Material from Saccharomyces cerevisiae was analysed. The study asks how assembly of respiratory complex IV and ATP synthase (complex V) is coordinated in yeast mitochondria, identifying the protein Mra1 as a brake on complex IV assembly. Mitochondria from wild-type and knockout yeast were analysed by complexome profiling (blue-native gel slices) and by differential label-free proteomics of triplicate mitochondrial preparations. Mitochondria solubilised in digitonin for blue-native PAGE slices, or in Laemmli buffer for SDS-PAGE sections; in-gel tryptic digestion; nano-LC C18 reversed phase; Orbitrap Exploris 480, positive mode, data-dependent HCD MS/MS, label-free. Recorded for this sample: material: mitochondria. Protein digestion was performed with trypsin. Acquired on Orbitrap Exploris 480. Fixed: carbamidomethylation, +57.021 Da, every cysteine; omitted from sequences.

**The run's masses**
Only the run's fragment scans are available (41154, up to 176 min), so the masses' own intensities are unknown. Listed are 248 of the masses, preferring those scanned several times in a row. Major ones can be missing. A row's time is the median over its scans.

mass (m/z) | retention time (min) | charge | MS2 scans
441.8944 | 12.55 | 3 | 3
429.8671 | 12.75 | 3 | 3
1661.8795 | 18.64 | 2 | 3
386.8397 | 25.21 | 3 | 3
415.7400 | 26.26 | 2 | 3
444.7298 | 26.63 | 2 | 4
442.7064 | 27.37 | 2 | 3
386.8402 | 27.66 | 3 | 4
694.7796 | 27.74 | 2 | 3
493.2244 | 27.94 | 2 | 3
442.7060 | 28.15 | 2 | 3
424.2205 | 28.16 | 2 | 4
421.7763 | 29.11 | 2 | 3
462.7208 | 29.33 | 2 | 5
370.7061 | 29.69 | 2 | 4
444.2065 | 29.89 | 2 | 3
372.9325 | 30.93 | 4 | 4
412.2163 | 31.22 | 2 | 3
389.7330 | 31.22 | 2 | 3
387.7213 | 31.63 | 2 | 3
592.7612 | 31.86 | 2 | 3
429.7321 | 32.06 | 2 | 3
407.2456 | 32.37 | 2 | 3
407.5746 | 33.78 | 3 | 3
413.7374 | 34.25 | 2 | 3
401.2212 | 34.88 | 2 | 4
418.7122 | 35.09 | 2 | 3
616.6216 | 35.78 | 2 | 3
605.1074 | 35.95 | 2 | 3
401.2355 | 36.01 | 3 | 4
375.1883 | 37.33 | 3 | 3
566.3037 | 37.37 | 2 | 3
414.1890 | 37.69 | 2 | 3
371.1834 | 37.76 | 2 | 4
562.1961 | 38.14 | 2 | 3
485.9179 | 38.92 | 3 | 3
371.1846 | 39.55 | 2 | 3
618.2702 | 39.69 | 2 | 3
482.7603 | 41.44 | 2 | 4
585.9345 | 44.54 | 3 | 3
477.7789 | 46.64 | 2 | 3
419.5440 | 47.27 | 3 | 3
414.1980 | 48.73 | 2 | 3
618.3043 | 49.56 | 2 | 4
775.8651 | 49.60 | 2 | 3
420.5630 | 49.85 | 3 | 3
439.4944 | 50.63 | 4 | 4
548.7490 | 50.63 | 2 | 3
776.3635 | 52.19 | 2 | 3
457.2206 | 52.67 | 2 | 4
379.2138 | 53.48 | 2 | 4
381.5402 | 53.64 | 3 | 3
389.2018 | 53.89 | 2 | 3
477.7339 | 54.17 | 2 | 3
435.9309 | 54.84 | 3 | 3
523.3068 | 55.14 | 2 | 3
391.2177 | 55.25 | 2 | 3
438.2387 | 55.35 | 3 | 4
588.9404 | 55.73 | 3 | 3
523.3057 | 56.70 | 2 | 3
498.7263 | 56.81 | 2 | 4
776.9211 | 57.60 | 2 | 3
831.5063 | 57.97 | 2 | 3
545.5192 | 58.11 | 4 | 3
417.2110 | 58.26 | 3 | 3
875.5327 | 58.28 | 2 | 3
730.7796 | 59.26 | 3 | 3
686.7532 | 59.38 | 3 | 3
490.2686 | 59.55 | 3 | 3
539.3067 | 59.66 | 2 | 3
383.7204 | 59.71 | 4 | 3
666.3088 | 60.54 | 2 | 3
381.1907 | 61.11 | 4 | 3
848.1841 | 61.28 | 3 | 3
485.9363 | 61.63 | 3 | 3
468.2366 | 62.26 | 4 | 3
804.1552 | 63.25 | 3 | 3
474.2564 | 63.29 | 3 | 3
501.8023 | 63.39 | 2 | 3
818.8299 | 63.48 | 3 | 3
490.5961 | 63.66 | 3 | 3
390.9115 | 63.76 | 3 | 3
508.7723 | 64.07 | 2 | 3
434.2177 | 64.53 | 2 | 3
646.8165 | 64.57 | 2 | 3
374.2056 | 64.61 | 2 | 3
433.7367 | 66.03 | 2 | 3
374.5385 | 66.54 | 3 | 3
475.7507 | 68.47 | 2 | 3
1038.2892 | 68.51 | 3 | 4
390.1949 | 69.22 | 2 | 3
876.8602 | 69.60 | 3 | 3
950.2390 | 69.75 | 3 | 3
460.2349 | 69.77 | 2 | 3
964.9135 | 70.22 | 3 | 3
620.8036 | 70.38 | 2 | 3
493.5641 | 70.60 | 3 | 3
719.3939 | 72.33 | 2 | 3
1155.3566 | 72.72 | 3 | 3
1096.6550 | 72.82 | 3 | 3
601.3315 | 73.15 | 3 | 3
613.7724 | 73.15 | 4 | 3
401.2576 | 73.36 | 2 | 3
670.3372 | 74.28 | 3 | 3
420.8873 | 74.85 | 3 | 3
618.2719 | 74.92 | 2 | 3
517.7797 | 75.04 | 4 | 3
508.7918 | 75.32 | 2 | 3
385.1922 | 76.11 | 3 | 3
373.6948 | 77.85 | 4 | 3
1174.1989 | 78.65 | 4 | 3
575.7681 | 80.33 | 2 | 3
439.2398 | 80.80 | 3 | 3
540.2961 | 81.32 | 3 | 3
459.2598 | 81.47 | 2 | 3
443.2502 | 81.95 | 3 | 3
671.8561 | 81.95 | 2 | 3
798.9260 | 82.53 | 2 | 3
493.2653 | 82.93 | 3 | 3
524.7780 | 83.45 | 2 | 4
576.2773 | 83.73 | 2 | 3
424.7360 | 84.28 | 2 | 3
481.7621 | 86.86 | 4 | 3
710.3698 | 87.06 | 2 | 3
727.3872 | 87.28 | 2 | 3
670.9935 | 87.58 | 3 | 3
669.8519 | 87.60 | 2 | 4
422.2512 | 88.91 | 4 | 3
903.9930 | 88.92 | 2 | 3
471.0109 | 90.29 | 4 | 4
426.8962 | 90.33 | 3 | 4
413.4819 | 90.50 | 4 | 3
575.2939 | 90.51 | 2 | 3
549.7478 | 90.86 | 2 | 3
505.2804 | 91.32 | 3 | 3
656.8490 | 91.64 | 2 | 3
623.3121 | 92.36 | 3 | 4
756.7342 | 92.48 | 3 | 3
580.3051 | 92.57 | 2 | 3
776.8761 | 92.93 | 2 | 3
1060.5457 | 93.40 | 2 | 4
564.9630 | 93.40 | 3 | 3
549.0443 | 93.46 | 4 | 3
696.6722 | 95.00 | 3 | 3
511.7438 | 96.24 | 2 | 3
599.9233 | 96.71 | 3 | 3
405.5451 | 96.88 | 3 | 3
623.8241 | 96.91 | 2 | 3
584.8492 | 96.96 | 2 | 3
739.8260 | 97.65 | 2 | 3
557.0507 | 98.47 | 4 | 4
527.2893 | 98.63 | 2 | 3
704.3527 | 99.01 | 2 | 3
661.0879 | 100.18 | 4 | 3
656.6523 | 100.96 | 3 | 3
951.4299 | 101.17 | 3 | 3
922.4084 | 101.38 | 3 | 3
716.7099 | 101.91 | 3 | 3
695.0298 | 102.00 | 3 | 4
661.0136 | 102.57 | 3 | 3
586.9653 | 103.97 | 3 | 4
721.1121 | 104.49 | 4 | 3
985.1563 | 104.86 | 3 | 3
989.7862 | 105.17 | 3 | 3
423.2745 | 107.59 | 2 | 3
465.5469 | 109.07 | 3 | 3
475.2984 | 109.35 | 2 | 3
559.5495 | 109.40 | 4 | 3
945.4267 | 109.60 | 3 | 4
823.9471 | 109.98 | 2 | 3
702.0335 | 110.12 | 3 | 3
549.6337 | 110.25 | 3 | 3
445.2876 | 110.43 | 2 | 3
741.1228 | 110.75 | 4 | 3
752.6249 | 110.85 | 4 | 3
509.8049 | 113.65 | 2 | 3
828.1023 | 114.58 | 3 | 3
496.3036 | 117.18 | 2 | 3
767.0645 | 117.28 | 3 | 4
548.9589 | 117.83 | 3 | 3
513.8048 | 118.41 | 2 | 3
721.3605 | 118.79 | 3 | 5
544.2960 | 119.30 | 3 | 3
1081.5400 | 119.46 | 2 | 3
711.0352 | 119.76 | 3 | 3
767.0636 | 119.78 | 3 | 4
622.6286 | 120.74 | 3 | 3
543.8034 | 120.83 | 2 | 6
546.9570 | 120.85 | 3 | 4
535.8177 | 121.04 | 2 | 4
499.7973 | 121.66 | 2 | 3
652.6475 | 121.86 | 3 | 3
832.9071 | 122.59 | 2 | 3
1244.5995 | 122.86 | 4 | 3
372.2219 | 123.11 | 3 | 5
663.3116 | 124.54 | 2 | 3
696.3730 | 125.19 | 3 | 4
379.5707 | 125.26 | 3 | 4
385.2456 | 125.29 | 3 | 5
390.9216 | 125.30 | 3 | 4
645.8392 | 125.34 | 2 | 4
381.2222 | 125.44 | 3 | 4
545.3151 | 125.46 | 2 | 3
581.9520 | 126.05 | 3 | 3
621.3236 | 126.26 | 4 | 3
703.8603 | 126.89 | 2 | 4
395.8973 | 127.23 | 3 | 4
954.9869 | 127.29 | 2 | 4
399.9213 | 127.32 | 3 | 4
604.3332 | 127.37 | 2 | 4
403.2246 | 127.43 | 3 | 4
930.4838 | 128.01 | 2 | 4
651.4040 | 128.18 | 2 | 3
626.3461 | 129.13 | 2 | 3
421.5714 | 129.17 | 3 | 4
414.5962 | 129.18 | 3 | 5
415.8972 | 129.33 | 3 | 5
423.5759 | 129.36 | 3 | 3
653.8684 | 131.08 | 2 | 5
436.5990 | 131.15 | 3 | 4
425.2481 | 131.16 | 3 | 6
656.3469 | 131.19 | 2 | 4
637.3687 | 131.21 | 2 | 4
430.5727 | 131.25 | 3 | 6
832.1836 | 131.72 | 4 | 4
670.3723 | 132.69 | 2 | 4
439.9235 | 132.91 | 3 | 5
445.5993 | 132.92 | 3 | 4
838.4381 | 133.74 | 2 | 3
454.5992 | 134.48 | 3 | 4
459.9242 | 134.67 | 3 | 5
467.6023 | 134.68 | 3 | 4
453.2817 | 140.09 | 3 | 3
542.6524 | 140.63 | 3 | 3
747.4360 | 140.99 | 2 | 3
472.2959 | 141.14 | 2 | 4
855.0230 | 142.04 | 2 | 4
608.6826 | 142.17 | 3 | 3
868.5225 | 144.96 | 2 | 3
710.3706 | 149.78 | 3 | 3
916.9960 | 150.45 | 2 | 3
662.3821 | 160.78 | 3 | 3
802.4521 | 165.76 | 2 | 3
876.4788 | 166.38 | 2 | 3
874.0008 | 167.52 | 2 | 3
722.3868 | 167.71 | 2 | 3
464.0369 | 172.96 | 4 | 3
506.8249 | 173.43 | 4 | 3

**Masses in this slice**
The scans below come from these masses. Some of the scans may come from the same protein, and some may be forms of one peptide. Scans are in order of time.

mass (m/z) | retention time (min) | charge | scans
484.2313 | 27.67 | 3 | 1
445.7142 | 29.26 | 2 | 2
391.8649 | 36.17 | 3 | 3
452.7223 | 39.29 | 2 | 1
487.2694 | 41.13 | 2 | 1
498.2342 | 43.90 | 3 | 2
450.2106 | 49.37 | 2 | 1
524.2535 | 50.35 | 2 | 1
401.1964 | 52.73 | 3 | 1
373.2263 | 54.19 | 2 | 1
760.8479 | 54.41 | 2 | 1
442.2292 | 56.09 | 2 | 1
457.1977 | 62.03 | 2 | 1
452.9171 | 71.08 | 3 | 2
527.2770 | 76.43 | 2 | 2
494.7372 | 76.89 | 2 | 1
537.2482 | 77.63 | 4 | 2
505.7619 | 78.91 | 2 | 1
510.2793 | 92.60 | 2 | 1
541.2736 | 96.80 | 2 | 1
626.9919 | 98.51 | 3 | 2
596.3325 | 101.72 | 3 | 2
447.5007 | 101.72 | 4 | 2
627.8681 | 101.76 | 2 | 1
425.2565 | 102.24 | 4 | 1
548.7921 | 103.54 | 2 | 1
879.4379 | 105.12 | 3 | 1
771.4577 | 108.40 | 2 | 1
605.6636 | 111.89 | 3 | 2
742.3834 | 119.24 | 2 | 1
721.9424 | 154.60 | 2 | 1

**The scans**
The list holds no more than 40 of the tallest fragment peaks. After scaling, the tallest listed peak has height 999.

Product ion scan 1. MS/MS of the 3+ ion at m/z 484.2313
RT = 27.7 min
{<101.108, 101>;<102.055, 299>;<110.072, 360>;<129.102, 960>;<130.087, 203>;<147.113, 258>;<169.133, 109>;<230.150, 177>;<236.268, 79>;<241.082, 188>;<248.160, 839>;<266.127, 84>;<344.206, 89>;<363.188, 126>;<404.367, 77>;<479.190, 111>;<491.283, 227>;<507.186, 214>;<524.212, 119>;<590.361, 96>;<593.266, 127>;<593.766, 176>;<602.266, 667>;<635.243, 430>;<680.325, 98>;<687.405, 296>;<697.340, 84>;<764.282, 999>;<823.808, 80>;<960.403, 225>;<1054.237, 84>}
Call: [-17.0265]-QEEHQEPVKDTK
Certainty: 0.99
Peak assignments: 101.108 immonium K, 102.055 immonium E, 110.072 immonium H, 129.102 y1-H2O, 130.087 y1-NH3, 147.113 y1, 230.150 y2-H2O, 241.082 b2, 248.160 y2, 266.127 int(HQ), 344.206 y6^2, 363.188 y3, 479.190 a4, 491.283 y4, 507.186 b4, 524.212 int(EEHQ), 593.266 b10-H2O^2, 593.766 b10-H2O^2 M+1, 602.266 b10^2, 635.243 b5, 687.405 y6, 764.282 b6, 960.403 b8

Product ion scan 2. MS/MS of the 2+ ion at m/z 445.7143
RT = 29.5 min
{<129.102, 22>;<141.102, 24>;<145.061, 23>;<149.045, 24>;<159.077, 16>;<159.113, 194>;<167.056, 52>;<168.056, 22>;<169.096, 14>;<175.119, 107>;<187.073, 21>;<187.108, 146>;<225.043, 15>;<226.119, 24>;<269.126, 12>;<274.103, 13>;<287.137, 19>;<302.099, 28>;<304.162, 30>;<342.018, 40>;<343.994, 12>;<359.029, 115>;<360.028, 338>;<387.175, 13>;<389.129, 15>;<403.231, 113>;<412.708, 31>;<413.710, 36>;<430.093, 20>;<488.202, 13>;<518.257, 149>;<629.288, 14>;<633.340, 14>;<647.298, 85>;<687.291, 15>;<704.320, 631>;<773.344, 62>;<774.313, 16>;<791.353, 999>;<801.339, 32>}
Call: VSGEDVER
Certainty: 0.99
Peak assignments: 145.061 int(SG), 159.077 int(GE-CO), 159.113 a2, 169.096 b2-H2O, 175.119 y1, 187.073 int(GE), 187.108 b2, 226.119 b3-H2O, 274.103 int(SGE), 287.137 y2-NH3, 302.099 int(GED), 304.162 y2, 387.175 y7-H2O^2, 389.129 int(SGED), 403.231 y3, 488.202 b5, 518.257 y4, 629.288 y5-H2O, 647.298 y5, 687.291 y6-NH3, 704.320 y6, 773.344 y7-H2O, 791.353 y7

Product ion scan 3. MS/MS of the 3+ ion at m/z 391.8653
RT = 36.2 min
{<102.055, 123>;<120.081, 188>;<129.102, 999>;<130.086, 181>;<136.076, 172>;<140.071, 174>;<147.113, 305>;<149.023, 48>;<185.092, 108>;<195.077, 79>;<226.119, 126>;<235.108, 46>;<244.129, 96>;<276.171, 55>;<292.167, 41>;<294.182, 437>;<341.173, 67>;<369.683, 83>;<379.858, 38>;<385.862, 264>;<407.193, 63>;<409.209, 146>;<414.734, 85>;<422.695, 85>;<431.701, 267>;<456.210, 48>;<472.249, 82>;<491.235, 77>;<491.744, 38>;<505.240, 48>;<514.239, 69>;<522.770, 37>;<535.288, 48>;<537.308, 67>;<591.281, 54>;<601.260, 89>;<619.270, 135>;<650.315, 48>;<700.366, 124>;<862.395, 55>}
Call: ETDKYKDFK
Certainty: 0.99
Peak assignments: 102.055 a1, 120.081 immonium F, 129.102 y1-H2O, 130.086 y1-NH3, 136.076 immonium Y, 147.113 y1, 244.129 int(DK), 276.171 y2-H2O, 292.167 int(KY), 294.182 y2, 385.862 precursor-H2O^3, 407.193 int(DKY), 409.209 y3, 414.734 y6^2, 431.701 b7-H2O^2, 456.210 b4-H2O, 472.249 y7^2, 505.240 b8-H2O^2, 514.239 b8^2, 522.770 y8^2, 535.288 int(DKYK), 537.308 y4, 619.270 b5-H2O, 700.366 y5, 862.395 b7-H2O

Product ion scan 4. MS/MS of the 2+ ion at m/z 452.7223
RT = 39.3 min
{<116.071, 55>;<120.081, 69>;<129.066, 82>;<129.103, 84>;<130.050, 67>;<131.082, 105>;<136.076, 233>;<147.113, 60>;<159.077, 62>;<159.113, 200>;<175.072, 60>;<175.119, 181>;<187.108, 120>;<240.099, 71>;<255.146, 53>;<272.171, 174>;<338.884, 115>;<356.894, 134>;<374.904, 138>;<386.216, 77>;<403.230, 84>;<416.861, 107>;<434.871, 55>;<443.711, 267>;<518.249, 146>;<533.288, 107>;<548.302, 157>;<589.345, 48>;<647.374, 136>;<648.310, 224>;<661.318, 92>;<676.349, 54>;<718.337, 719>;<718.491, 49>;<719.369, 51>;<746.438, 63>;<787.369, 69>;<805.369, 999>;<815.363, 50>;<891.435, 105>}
Relative to scan 2, the neutral mass is about 14.02 Da heavier. Recurring here: that scan's b2, y1 and y3. Shifted by that mass: that scan's y5 to 661.318, y6 to 718.337, y7 to 805.369.
Call: VSGE[+14.0157]DVER
Certainty: 0.85
Peak assignments: 159.113 a2, 175.119 y1, 187.108 b2, 403.230 y3, 661.318 y5, 718.337 y6, 805.369 y7

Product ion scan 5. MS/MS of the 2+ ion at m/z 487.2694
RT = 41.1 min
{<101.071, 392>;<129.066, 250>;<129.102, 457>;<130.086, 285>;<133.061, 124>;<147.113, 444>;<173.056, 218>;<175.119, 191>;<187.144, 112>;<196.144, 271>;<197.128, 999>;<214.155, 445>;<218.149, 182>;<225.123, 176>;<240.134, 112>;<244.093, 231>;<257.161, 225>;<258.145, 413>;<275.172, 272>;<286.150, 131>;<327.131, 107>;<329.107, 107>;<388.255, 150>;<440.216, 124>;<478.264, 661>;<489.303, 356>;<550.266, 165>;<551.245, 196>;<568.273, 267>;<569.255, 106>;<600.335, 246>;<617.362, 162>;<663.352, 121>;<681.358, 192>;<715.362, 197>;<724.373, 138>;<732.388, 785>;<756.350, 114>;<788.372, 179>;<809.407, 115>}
Call: QIDQTLQK
Certainty: 0.99
Peak assignments: 101.071 a1, 129.102 y1-H2O, 130.086 y1-NH3, 147.113 y1, 214.155 a2, 225.123 b2-NH3, 244.093 int(DQ), 257.161 y2-H2O, 258.145 y2-NH3, 275.172 y2, 388.255 y3, 478.264 precursor-H2O^2, 489.303 y4, 568.273 b5-H2O, 569.255 b5-NH3, 600.335 y5-NH3, 617.362 y5, 681.358 b6-H2O, 715.362 y6-NH3, 732.388 y6, 809.407 b7-H2O

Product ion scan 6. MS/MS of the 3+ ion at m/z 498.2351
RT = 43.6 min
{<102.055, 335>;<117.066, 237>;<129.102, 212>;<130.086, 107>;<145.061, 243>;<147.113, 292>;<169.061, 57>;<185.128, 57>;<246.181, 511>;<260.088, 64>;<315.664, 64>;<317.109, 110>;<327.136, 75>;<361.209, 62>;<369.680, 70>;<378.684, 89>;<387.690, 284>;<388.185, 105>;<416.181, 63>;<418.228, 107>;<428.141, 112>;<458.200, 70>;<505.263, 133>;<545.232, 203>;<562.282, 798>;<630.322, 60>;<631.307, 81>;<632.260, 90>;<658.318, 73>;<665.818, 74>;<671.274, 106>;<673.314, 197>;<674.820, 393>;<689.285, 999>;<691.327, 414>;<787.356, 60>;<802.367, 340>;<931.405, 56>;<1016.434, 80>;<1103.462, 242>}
Call: GSSARDDIEGSGDVK
Certainty: 0.99
Peak assignments: 102.055 immonium E, 117.066 a2, 129.102 y1-H2O, 130.086 y1-NH3, 145.061 b2, 147.113 y1, 246.181 y2, 260.088 int(SGD), 317.109 int(GSGD), 361.209 y3, 418.228 y4, 458.200 int(ARDD), 505.263 y5, 562.282 y6, 631.307 y12^2, 665.818 y13-H2O^2, 671.274 b7-H2O, 673.314 y7-H2O, 674.820 y13^2, 689.285 b7, 691.327 y7, 802.367 b8, 931.405 b9

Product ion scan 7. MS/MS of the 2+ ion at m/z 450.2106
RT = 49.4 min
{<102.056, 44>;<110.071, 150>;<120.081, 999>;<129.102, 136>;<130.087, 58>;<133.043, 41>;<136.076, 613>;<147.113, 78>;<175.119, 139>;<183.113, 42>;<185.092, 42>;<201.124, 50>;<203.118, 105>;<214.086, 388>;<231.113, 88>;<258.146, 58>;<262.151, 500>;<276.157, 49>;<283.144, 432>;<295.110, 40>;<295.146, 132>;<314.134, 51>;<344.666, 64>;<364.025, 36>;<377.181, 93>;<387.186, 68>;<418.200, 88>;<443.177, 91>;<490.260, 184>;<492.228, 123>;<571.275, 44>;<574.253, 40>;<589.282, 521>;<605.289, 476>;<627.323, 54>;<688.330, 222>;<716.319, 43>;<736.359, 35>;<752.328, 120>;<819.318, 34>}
Call: YFPSEEK
Certainty: 0.99
Peak assignments: 102.056 immonium E, 120.081 immonium F, 129.102 y1-H2O, 130.087 y1-NH3, 136.076 immonium Y, 147.113 y1, 185.092 int(PS), 258.146 y2-H2O, 276.157 y2, 283.144 a2, 295.146 y5^2, 314.134 int(PSE), 387.186 y3-H2O, 443.177 int(PSEE), 492.228 y4, 571.275 y5-H2O, 589.282 y5, 736.359 y6
Likely also present: FM[+15.9949]DIDSR [z=2] - 175.119 y1, 262.151 y2, 295.110 b2, 377.181 y3, 490.260 y4, 605.289 y5, 752.328 y6

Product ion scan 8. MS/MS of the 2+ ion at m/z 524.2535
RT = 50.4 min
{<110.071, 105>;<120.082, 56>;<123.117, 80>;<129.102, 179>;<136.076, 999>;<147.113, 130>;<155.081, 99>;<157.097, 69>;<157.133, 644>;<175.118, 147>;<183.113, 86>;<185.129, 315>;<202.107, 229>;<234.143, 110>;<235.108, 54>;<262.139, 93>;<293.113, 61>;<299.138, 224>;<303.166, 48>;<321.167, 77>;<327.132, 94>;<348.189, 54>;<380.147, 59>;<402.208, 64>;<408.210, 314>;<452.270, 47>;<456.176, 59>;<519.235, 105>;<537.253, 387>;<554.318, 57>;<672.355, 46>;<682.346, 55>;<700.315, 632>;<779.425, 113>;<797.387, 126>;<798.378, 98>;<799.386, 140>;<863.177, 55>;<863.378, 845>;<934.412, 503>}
Call: LAYYESSSK
Certainty: 0.99
Peak assignments: 129.102 y1-H2O, 136.076 immonium Y, 147.113 y1, 157.133 a2, 185.129 b2, 234.143 y2, 235.108 int(AY), 293.113 int(YE), 299.138 int(YY-CO), 303.166 y3-H2O, 327.132 int(YY), 348.189 b3, 380.147 int(YES), 408.210 y4, 456.176 int(YYE), 519.235 y5-H2O, 537.253 y5, 700.315 y6, 863.378 y7, 934.412 y8

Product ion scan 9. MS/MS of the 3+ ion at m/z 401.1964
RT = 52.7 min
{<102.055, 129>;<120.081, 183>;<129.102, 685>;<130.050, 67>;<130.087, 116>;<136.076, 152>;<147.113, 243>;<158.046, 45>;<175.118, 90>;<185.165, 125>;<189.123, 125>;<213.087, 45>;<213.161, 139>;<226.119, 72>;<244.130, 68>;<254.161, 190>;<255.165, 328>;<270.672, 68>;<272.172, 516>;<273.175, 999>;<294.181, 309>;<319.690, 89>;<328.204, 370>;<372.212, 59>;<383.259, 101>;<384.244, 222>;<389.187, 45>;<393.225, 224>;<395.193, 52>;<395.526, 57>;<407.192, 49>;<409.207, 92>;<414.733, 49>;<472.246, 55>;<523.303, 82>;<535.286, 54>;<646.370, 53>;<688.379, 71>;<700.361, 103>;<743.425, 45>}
Relative to scan 3, this peptide measures about 27.99 Da heavier. Recurring here: that scan's y1, y2, y3, y5, y6^2 and y7^2.
Call: [+27.9949]-ETDKYKDFK
Certainty: 0.65
Other possibilities: ET[+27.9949]DKYKDFK (prob. 0.15)
Peak assignments, assuming the first: 102.055 immonium E, 120.081 immonium F, 129.102 y1-H2O, 130.050 a1, 130.087 y1-NH3, 136.076 immonium Y, 147.113 y1, 158.046 b1, 294.181 y2, 395.193 precursor-H2O^3, 395.526 precursor-NH3^3, 407.192 int(DKY), 409.207 y3, 414.733 y6^2, 472.246 y7^2, 535.286 int(DKYK), 700.361 y5

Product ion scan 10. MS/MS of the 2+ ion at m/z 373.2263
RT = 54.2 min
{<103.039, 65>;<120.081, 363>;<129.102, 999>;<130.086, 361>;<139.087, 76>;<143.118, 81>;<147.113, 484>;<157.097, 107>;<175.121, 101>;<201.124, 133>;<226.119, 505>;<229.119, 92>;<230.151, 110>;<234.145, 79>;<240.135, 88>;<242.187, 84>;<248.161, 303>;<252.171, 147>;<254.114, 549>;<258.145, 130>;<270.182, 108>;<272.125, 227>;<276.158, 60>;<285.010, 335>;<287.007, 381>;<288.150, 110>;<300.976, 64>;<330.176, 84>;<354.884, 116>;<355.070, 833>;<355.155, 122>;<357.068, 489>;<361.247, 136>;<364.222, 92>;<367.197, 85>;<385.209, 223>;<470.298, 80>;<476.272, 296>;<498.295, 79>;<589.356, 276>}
Call: VGDILTK
Certainty: 0.95
Peak assignments: 129.102 a2, 130.086 y1-NH3, 139.087 b2-H2O, 147.113 y1, 157.097 b2, 201.124 int(DI-CO), 229.119 int(DI), 230.151 y2-H2O, 248.161 y2, 254.114 b3-H2O, 272.125 b3, 361.247 y3, 364.222 precursor-H2O^2, 367.197 b4-H2O, 385.209 b4, 470.298 a5, 498.295 b5, 589.356 y5

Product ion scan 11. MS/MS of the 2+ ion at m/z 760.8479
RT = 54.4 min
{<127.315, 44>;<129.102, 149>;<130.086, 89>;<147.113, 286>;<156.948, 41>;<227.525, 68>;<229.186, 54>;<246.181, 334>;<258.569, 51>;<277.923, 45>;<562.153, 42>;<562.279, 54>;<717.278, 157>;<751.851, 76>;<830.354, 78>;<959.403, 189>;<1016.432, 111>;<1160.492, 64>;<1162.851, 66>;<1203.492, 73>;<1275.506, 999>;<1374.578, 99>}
Call: [+27.9949]-GSSARDDIEGSGDVK
Certainty: 0.45
Other possibilities: GSS[+27.9949]ARDDIEGSGDVK (prob. 0.10); GS[+27.9949]SARDDIEGSGDVK (prob. 0.10)
Peak assignments, assuming the first: 129.102 y1-H2O, 130.086 y1-NH3, 147.113 y1, 246.181 y2, 562.279 y6, 717.278 b7, 830.354 b8, 959.403 b9, 1016.432 b10, 1160.492 b12, 1275.506 b13, 1374.578 b14

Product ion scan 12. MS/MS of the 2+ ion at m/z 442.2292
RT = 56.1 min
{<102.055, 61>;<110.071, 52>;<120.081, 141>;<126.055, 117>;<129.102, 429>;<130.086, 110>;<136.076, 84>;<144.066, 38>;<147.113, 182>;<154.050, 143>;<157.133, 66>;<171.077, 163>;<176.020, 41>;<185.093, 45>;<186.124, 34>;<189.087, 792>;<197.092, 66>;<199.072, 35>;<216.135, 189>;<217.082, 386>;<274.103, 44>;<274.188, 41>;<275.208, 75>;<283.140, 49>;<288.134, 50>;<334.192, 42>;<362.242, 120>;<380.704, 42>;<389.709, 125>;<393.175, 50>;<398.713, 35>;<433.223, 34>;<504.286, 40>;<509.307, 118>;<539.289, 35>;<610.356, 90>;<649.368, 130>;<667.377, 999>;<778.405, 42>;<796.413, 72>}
Call: SEGTFSKK
Certainty: 0.99
Peak assignments: 102.055 immonium E, 120.081 immonium F, 129.102 y1-H2O, 130.086 y1-NH3, 147.113 y1, 189.087 a2, 199.072 b2-H2O, 216.135 int(SK), 217.082 b2, 274.103 b3, 275.208 y2, 334.192 y6^2, 362.242 y3, 389.709 y7-H2O^2, 393.175 int(GTFS), 398.713 y7^2, 433.223 precursor-H2O^2, 509.307 y4, 610.356 y5, 649.368 y6-H2O, 667.377 y6, 778.405 y7-H2O, 796.413 y7

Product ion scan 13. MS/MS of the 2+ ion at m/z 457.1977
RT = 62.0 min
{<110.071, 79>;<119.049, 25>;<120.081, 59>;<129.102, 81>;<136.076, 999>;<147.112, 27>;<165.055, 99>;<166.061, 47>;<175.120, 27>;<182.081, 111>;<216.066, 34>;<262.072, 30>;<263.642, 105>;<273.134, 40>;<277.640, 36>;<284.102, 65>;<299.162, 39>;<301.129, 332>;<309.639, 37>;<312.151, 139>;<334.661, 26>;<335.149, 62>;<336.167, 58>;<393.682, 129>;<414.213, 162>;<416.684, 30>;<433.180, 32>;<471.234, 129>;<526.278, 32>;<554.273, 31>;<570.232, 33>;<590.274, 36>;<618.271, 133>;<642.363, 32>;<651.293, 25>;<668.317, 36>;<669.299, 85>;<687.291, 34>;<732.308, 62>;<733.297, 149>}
Call: YHLGM[+15.9949]NY
Certainty: 0.98
Peak assignments: 110.071 immonium H, 136.076 immonium Y, 182.081 y1, 273.134 a2, 301.129 b2, 309.639 b5^2, 414.213 b3, 471.234 b4, 554.273 b5-CH4SO, 590.274 a5, 618.271 b5, 668.317 b6-CH4SO, 732.308 b6, 733.297 y6-NH3

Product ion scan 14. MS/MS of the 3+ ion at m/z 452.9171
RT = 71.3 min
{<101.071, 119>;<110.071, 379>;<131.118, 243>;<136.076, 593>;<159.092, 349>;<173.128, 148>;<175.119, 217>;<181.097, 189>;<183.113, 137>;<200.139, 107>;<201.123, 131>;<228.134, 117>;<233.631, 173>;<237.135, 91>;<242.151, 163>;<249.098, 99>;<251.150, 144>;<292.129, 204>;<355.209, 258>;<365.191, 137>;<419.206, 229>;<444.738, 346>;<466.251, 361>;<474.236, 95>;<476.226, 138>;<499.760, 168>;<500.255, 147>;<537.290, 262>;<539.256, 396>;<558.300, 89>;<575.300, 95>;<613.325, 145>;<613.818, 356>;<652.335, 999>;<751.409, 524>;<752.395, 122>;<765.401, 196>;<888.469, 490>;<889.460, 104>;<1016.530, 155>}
Call: LQVQHVINYSR
Certainty: 0.99
Peak assignments: 101.071 immonium Q, 110.071 immonium H, 136.076 immonium Y, 175.119 y1, 200.139 int(QV-CO), 228.134 int(QV), 237.135 int(HV), 242.151 b2, 365.191 int(VQH), 444.738 y7^2, 499.760 y8-H2O^2, 500.255 y8-NH3^2, 539.256 y4, 558.300 y9^2, 613.325 y10-H2O^2, 613.818 y10-NH3^2, 652.335 y5, 751.409 y6, 888.469 y7, 1016.530 y8

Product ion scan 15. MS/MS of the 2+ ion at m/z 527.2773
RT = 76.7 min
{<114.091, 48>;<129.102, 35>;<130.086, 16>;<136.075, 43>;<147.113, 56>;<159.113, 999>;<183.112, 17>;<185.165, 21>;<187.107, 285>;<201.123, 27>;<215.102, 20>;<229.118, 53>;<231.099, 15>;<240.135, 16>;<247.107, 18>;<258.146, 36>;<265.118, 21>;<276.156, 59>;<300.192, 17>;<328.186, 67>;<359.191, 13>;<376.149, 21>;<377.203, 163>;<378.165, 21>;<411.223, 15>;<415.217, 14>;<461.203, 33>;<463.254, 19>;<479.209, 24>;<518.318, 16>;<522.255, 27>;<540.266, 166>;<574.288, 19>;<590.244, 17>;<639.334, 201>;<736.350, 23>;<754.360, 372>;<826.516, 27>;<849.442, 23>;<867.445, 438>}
Call: SVIDVYTEK
Certainty: 0.99
Peak assignments: 129.102 y1-H2O, 130.086 y1-NH3, 136.075 immonium Y, 147.113 y1, 159.113 a2, 187.107 b2, 201.123 int(ID-CO), 215.102 int(DV), 229.118 int(ID), 231.099 int(TE), 247.107 int(YT-H2O), 258.146 y2-H2O, 265.118 int(YT), 276.156 y2, 300.192 b3, 328.186 int(VID), 359.191 y3-H2O, 377.203 y3, 378.165 int(DVY), 415.217 b4, 479.209 int(DVYT), 522.255 y4-H2O, 540.266 y4, 639.334 y5, 736.350 y6-H2O, 754.360 y6, 849.442 y7-H2O, 867.445 y7

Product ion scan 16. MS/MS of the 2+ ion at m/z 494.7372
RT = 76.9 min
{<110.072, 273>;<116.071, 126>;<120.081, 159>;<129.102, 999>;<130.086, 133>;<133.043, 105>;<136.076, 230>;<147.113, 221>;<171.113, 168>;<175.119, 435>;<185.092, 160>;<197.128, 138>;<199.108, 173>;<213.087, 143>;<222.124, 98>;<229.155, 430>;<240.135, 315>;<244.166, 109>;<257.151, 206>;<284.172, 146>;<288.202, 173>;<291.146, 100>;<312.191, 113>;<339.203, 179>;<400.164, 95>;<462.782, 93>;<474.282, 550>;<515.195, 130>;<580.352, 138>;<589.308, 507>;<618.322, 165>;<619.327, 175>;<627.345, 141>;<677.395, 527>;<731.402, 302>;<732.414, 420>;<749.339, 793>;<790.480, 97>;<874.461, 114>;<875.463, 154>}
Call: [-17.0265]-QKCDWLR
Certainty: 0.99
Peak assignments: 133.043 immonium C(cam), 175.119 y1, 222.124 b2-H2O, 240.135 b2, 288.202 y2, 400.164 b3, 474.282 y3, 515.195 b4, 589.308 y4, 749.339 y5

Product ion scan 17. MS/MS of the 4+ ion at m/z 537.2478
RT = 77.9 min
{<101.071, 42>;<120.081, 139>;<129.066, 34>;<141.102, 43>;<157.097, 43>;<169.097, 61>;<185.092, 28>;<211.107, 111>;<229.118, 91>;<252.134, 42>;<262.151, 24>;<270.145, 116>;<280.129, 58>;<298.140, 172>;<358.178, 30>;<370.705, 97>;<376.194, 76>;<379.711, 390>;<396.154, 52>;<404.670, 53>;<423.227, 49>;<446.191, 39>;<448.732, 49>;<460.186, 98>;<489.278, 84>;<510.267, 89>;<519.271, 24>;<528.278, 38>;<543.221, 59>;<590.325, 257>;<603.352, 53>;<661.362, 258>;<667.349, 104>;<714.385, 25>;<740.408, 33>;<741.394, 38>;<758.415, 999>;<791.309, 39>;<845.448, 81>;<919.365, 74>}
Call: HGHNETDQPSFTQPLM[+15.9949]YK
Certainty: 0.90
Peak assignments: 101.071 immonium Q, 120.081 immonium F, 396.154 b7^2, 446.191 b4, 448.732 y7^2, 460.186 b8^2, 543.221 b10-H2O^2, 603.352 y5-CH4SO, 667.349 y5, 791.309 b7, 919.365 b8

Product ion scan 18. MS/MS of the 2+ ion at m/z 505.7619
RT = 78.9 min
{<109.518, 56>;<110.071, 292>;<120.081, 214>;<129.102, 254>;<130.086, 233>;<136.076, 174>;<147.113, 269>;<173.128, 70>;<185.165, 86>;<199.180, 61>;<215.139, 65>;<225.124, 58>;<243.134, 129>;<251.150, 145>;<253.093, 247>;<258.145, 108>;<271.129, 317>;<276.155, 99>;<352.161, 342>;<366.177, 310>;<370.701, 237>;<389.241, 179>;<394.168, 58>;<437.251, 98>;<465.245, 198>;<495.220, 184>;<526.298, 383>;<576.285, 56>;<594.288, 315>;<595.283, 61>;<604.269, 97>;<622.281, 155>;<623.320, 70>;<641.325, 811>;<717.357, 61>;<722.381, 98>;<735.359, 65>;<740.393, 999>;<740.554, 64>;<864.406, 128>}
Call: [+27.9949]-EIVDHLEK
Certainty: 0.85
Peak assignments: 110.071 immonium H, 129.102 y1-H2O, 130.086 y1-NH3, 147.113 y1, 243.134 a2, 251.150 int(HL), 253.093 int(DH), 258.145 y2-H2O, 271.129 b2, 276.155 y2, 352.161 int(VDH), 366.177 int(DHL), 370.701 y6^2, 389.241 y3, 465.245 int(IVDH), 495.220 int(DHLE), 526.298 y4, 594.288 a5, 604.269 b5-H2O, 622.281 b5, 623.320 y5-H2O, 641.325 y5, 717.357 b6-H2O, 722.381 y6-H2O, 735.359 b6, 740.393 y6, 864.406 b7

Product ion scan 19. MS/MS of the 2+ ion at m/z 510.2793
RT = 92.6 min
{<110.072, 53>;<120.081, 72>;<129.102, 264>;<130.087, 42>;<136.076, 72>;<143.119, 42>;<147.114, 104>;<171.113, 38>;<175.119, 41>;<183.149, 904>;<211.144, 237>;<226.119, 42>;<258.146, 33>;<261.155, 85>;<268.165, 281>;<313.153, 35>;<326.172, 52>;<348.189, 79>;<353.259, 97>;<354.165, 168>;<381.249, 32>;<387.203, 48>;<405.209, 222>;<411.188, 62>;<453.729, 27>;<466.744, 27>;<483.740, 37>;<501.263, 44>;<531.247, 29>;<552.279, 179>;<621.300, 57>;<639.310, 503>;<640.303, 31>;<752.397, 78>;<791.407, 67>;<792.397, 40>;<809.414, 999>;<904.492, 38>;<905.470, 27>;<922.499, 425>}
Call: PLGISFGSNK
Certainty: 0.99
Peak assignments: 120.081 immonium F, 129.102 y1-H2O, 130.087 y1-NH3, 143.119 int(LG-CO), 147.114 y1, 171.113 int(LG), 183.149 a2, 211.144 b2, 258.146 int(GIS), 261.155 y2, 268.165 b3, 348.189 y3, 381.249 b4, 387.203 y4-H2O, 405.209 y4, 552.279 y5, 621.300 y6-H2O, 639.310 y6, 752.397 y7, 791.407 y8-H2O, 809.414 y8, 904.492 y9-H2O, 905.470 y9-NH3, 922.499 y9

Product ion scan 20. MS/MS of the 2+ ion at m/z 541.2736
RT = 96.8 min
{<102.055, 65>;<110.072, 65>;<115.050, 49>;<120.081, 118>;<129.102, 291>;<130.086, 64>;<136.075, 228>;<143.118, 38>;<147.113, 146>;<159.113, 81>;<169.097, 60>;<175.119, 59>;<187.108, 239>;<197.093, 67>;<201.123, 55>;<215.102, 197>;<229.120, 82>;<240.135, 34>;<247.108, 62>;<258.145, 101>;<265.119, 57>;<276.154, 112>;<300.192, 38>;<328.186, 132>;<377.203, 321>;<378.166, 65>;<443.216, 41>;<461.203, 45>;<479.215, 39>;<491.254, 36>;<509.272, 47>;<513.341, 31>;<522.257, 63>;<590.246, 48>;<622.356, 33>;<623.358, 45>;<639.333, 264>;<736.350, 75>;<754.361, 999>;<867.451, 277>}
Against scan 15, this peptide measures about 27.99 Da heavier. Shared peaks include that scan's y1, y2, y3, y5, y6 and y7. Shifted by that mass: that scan's b2 to 215.102, b3 to 328.186, b4 to 443.216.
Call: [+27.9949]-SVIDVYTEK
Certainty: 0.85
Peak assignments: 102.055 immonium E, 129.102 y1-H2O, 130.086 y1-NH3, 136.075 immonium Y, 147.113 y1, 187.108 a2, 197.093 b2-H2O, 201.123 int(ID-CO), 215.102 b2, 229.120 int(ID), 247.108 int(YT-H2O), 258.145 y2-H2O, 265.119 int(YT), 276.154 y2, 300.192 a3, 328.186 b3, 377.203 y3, 378.166 int(DVY), 443.216 b4, 479.215 int(DVYT), 522.257 y4-H2O, 639.333 y5, 736.350 y6-H2O, 754.361 y6, 867.451 y7

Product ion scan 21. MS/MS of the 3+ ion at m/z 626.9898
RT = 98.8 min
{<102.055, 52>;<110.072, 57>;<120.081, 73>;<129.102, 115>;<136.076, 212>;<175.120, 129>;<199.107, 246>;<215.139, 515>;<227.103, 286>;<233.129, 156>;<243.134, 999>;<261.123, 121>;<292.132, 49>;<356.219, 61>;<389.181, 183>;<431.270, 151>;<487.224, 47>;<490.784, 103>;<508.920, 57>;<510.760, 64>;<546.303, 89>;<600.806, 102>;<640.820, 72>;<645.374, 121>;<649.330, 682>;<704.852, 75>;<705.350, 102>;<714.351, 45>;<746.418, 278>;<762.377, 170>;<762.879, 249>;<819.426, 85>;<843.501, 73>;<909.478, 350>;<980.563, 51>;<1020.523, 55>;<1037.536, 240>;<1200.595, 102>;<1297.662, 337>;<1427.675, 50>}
Call: IEIPEPYQYTVDQKR
Certainty: 0.99
Peak assignments: 102.055 immonium E, 136.076 immonium Y, 175.120 y1, 199.107 int(PE-CO), 215.139 a2, 227.103 int(PE), 233.129 int(PY-CO), 243.134 b2, 261.123 int(PY), 292.132 int(YQ), 356.219 b3, 389.181 int(PYQ), 431.270 y3, 510.760 y8-NH3^2, 546.303 y4, 600.806 y9^2, 640.820 y10-NH3^2, 645.374 y5, 649.330 y10^2, 704.852 y11-H2O^2, 705.350 y11-NH3^2, 746.418 y6, 762.377 y12^2, 762.879 y12^2 M+1, 909.478 y7, 1020.523 y8-NH3, 1037.536 y8, 1200.595 y9, 1297.662 y10

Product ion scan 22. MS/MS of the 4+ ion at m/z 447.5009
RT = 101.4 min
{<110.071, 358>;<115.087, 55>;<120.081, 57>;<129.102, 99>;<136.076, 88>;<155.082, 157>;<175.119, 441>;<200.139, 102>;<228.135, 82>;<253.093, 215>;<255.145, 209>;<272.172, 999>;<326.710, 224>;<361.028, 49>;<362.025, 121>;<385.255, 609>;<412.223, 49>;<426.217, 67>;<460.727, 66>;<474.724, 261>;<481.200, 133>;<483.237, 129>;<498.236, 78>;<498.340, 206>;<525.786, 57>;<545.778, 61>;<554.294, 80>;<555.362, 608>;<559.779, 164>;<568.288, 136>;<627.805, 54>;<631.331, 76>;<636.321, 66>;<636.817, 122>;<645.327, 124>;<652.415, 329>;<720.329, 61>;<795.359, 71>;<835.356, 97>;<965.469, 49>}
Call: HDLDKEINLGPGILPR
Certainty: 0.99
Peak assignments: 110.071 immonium H, 155.082 int(GP), 175.119 y1, 200.139 int(IN-CO), 228.135 int(IN), 253.093 b2, 255.145 y2-NH3, 272.172 y2, 326.710 y6^2, 385.255 y3, 426.217 b7^2, 474.724 b8-NH3^2, 481.200 b4, 483.237 b8^2, 498.340 y4, 555.362 y5, 559.779 b10-NH3^2, 568.288 b10^2, 636.321 b12-H2O^2, 636.817 b12-NH3^2, 645.327 b12^2, 652.415 y6, 720.329 b6-H2O, 965.469 b8

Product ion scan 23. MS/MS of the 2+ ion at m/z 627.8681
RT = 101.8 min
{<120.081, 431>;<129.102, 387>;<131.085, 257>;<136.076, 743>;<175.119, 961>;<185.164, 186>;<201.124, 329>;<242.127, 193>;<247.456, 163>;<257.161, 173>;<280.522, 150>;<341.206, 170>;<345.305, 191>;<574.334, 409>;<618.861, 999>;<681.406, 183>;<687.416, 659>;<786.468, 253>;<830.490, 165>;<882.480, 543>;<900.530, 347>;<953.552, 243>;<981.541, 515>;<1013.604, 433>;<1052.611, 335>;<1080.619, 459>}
Call: [+27.9949]-GRLNVLSNVVR
Certainty: 0.80
Peak assignments: 175.119 y1, 201.124 int(LS), 242.127 b2, 257.161 y2-NH3, 341.206 b6^2, 574.334 y5, 618.861 precursor-H2O^2, 681.406 b6, 687.416 y6, 882.480 b8, 900.530 y8, 953.552 a9, 981.541 b9, 1013.604 y9, 1080.619 b10

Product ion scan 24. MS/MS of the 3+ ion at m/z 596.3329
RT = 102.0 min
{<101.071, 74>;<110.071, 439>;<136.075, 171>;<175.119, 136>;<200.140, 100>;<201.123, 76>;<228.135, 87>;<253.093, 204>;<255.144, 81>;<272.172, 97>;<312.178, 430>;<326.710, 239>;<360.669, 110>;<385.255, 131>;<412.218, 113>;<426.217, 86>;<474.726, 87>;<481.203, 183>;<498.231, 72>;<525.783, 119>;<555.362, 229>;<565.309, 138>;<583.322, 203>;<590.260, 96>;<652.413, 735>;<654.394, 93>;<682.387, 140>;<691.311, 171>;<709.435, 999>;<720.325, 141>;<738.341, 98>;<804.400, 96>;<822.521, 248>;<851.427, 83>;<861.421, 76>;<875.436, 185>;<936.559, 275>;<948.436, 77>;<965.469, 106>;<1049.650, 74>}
Same neutral mass as scan 22, in a different charge state. The peaks in common include scan 22's b7^2, b8, y1, y2, y3, y5, y6 and y6^2.
Call: HDLDKEINLGPGILPR
Certainty: 0.99
Peak assignments: 110.071 immonium H, 175.119 y1, 200.140 int(IN-CO), 228.135 int(IN), 253.093 b2, 255.144 y2-NH3, 272.172 y2, 326.710 y6^2, 360.669 b6-H2O^2, 385.255 y3, 426.217 b7^2, 474.726 b8-NH3^2, 481.203 b4, 555.362 y5, 652.413 y6, 709.435 y7, 720.325 b6-H2O, 738.341 b6, 822.521 y8, 851.427 b7, 936.559 y9, 948.436 b8-NH3, 965.469 b8, 1049.650 y10

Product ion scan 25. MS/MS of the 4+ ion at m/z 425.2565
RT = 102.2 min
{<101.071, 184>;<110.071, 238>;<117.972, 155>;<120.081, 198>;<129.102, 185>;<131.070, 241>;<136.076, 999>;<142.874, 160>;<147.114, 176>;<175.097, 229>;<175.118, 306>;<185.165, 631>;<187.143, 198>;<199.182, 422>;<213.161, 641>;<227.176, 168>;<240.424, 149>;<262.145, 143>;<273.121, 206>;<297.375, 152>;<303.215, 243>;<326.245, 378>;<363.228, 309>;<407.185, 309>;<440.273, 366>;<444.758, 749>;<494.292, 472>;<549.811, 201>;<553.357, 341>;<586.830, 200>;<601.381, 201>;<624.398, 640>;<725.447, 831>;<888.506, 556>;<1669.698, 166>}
Call: LVLLSGQVYTALHKR
Certainty: 0.99
Peak assignments: 101.071 immonium Q, 110.071 immonium H, 136.076 immonium Y, 175.118 y1, 185.165 a2, 199.182 int(LL-CO), 213.161 b2, 227.176 int(LL), 273.121 int(SGQ), 303.215 y2, 326.245 b3, 363.228 y6^2, 440.273 y3, 444.758 y7^2, 494.292 y8^2, 549.811 y9-NH3^2, 553.357 y4, 586.830 y10^2, 624.398 y5, 725.447 y6, 888.506 y7

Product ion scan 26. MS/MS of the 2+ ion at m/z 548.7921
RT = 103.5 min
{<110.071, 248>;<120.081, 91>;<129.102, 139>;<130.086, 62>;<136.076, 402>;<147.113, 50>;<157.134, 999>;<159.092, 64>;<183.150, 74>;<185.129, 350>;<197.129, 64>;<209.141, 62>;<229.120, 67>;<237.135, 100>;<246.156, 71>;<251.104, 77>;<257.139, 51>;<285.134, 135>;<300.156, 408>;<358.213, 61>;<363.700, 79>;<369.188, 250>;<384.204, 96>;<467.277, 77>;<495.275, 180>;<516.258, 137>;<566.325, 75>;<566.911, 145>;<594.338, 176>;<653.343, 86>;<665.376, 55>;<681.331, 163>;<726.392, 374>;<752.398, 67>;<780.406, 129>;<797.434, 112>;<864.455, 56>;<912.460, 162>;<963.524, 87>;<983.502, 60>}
Call: AIDAPIFHVN
Certainty: 0.99
Peak assignments: 110.071 immonium H, 120.081 immonium F, 157.134 a2, 185.129 b2, 209.141 int(HV-CO), 229.120 int(ID), 237.135 int(HV), 257.139 int(FH-CO), 285.134 int(FH), 300.156 b3, 358.213 int(PIF), 363.700 y6^2, 369.188 y3, 384.204 int(FHV), 495.275 int(PIFH), 516.258 y4, 594.338 int(PIFHV), 726.392 y6, 780.406 y7-NH3, 797.434 y7, 912.460 y8

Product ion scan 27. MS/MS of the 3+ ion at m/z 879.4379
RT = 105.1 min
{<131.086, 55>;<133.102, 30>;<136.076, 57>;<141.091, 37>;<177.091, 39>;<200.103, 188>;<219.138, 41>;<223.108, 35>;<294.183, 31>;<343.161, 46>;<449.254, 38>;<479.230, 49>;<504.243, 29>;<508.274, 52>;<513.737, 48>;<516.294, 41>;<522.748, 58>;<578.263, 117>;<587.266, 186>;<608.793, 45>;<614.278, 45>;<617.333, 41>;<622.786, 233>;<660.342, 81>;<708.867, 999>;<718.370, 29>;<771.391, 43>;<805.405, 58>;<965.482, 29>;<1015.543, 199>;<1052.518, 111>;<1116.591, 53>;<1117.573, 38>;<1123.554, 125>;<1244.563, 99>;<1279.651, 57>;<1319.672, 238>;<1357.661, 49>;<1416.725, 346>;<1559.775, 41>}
Call: [+27.9949]-HAVLHDQQSEAIYTPLSTLNNEK
Certainty: 0.80
Peak assignments: 136.076 immonium Y, 449.254 b4, 479.230 b8^2, 504.243 y4, 508.274 y9^2, 513.737 b9-H2O^2, 522.748 b9^2, 578.263 b10-H2O^2, 587.266 b10^2, 614.278 b11-NH3^2, 622.786 b11^2, 718.370 y6, 805.405 y7, 1015.543 y9, 1116.591 y10, 1244.563 b11, 1279.651 y11, 1357.661 b12

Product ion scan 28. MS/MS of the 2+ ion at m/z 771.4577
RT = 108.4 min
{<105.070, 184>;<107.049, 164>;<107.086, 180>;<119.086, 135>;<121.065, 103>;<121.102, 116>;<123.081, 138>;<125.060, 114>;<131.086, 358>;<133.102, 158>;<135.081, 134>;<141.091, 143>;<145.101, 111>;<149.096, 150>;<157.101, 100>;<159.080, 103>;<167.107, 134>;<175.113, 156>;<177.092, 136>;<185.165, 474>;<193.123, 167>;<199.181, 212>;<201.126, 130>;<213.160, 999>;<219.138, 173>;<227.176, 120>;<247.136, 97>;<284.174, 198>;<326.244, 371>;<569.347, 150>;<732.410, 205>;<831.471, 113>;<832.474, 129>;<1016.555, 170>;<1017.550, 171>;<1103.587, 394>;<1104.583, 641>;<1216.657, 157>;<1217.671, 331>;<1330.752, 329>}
Relative to scan 25, the neutral mass is about 156.10 Da lighter. The peaks in common include that scan's b2 and b3. Shifted by that mass: that scan's y3 to 284.174 (y2 here), y6 to 569.347 (y5 here), y7 to 732.410 (y6 here).
Call: LVLLSGQVYTALHK
Certainty: 0.99
Peak assignments: 185.165 a2, 213.160 b2, 284.174 y2, 326.244 b3, 569.347 y5, 732.410 y6, 831.471 y7, 1016.555 y9, 1017.550 y9 M+1, 1103.587 y10, 1216.657 y11

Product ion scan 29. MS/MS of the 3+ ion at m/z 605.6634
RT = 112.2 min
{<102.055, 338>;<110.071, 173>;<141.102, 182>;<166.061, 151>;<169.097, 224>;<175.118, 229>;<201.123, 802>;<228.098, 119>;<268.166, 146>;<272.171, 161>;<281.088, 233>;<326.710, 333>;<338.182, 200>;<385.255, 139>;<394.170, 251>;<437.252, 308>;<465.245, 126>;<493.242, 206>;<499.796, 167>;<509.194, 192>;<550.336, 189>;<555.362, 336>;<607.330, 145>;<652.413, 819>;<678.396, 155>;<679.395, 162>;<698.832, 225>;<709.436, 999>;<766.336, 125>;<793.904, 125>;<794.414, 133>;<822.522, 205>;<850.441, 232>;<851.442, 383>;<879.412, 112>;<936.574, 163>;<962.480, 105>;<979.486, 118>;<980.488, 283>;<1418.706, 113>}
Compared with scan 24, this peptide measures about 27.99 Da heavier. Shared peaks include scan 24's y1, y2, y3, y5, y6, y6^2, y7 and y8. Moved by the same mass: that scan's b2 to 281.088, b4 to 509.194, b6 to 766.336, b7 to 879.412.
Call: [+27.9949]-HDLDKEINLGPGILPR
Certainty: 0.90
Peak assignments: 102.055 immonium E, 110.071 immonium H, 166.061 b1, 175.118 y1, 268.166 int(LGP), 272.171 y2, 281.088 b2, 326.710 y6^2, 385.255 y3, 394.170 b3, 509.194 b4, 555.362 y5, 652.413 y6, 709.436 y7, 766.336 b6, 822.522 y8, 879.412 b7

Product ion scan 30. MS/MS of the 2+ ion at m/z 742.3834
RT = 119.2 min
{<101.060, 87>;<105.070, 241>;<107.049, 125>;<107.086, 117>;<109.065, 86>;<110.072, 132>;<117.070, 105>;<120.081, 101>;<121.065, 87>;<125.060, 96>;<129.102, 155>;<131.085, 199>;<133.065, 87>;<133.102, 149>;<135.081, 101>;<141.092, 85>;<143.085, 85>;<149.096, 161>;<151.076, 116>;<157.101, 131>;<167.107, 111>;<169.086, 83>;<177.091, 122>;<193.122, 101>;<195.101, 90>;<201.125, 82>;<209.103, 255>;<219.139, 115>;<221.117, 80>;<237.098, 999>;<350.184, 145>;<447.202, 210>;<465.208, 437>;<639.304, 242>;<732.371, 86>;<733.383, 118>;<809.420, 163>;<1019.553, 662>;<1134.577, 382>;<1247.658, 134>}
Call: [+27.9949]-AHIDPLGISFGSNK
Certainty: 0.35
Peak assignments: 110.072 immonium H, 120.081 immonium F, 129.102 y1-H2O, 201.125 int(IS), 209.103 a2, 237.098 b2, 350.184 b3, 447.202 b4-H2O, 465.208 b4, 639.304 y6, 732.371 b7, 733.383 precursor-H2O^2, 809.420 y8, 1019.553 y10, 1134.577 y11, 1247.658 y12

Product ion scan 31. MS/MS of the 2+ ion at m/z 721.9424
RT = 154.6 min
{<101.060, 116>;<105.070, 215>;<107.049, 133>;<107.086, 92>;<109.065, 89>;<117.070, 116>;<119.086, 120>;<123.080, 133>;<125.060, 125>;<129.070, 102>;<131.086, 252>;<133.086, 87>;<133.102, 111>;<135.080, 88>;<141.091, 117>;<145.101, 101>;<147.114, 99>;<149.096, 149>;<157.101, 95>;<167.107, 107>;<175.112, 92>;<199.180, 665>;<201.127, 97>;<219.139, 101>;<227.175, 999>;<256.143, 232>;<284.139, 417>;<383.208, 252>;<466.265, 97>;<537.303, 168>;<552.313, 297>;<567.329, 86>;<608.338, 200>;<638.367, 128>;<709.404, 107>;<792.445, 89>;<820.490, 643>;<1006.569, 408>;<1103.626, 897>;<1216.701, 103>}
Call: ILLPWVLAAATFK
Certainty: 0.99
Peak assignments: 147.114 y1, 199.180 a2, 227.175 b2, 256.143 int(PW-CO), 284.139 int(PW), 383.208 int(PWV), 466.265 y4, 537.303 y5, 552.313 y10^2, 567.329 int(PWVLA), 608.338 y6, 638.367 int(PWVLAA), 820.490 y8, 1006.569 y9, 1103.626 y10, 1216.701 y11

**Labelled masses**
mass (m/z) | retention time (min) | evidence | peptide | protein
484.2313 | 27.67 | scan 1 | [-17.0265]-QEEHQEPVKDTK | MRPL13
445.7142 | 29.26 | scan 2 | VSGEDVER | KGD1
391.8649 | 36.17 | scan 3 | ETDKYKDFK | KGD1
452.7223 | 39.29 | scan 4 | VSGE[+14.0157]DVER | KGD1
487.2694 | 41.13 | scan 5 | QIDQTLQK | MIC27
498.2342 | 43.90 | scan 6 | GSSARDDIEGSGDVK | KGD1
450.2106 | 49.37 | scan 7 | YFPSEEK | KGD1
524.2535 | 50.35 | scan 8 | LAYYESSSK | TOH1
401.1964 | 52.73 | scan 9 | [+27.9949]-ETDKYKDFK (uncertain) | KGD1, if the peptide is right
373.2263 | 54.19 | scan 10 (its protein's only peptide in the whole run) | VGDILTK | MLS1 (or a close relative) (rests on one peptide)
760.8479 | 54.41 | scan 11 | [+27.9949]-GSSARDDIEGSGDVK (only a guess) | KGD1, if the peptide is right
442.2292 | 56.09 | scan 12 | SEGTFSKK | KGD1
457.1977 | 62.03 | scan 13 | YHLGM[+15.9949]NY | KGD1
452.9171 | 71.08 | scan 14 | LQVQHVINYSR | MIC27
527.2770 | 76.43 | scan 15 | SVIDVYTEK | KGD1
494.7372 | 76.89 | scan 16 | [-17.0265]-QKCDWLR | KGD1
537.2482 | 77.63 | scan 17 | HGHNETDQPSFTQPLM[+15.9949]YK | KGD1
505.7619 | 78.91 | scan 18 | [+27.9949]-EIVDHLEK | KGD1
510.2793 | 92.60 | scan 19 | PLGISFGSNK | KGD1
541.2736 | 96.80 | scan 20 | [+27.9949]-SVIDVYTEK | KGD1
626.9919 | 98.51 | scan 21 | IEIPEPYQYTVDQKR | KGD1
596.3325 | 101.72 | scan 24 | HDLDKEINLGPGILPR | KGD1
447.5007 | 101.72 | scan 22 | HDLDKEINLGPGILPR | KGD1
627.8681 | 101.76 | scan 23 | [+27.9949]-GRLNVLSNVVR (uncertain) | KGD1, if the peptide is right
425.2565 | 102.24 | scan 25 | LVLLSGQVYTALHKR | KGD1
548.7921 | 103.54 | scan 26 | AIDAPIFHVN | KGD1
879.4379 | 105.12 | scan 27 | [+27.9949]-HAVLHDQQSEAIYTPLSTLNNEK (uncertain) | KGD1, if the peptide is right
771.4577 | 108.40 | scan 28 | LVLLSGQVYTALHK | KGD1
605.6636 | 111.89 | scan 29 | [+27.9949]-HDLDKEINLGPGILPR | KGD1
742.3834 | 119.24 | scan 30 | [+27.9949]-AHIDPLGISFGSNK (only a guess) | KGD1, if the peptide is right
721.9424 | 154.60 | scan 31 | ILLPWVLAAATFK | MIC27

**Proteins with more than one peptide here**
- Scans 2, 3, 4, 6, 7, 12, 13, 15, 16, 17, 18, 19, 20, 21, 22, 24, 25, 26, 28 and 29: 16 peptides of 2-oxoglutarate dehydrogenase, mitochondrial (KGD1, P20967). These scans cover residues 144-153, 171-186, 199-206, 223-229, 232-246, 329-350, 462-471, 506-523, 530-538, 541-548, 668-675, 802-808, 893-907 and 971-979 of its 1014 residues. Scans 9, 11, 23, 27 and 30 may belong here too.
- Scans 5, 14 and 31: 3 peptides of MICOS complex subunit MIC27 (MIC27, P50945). These scans cover residues 78-88, 150-162 and 211-218 of its 234 residues.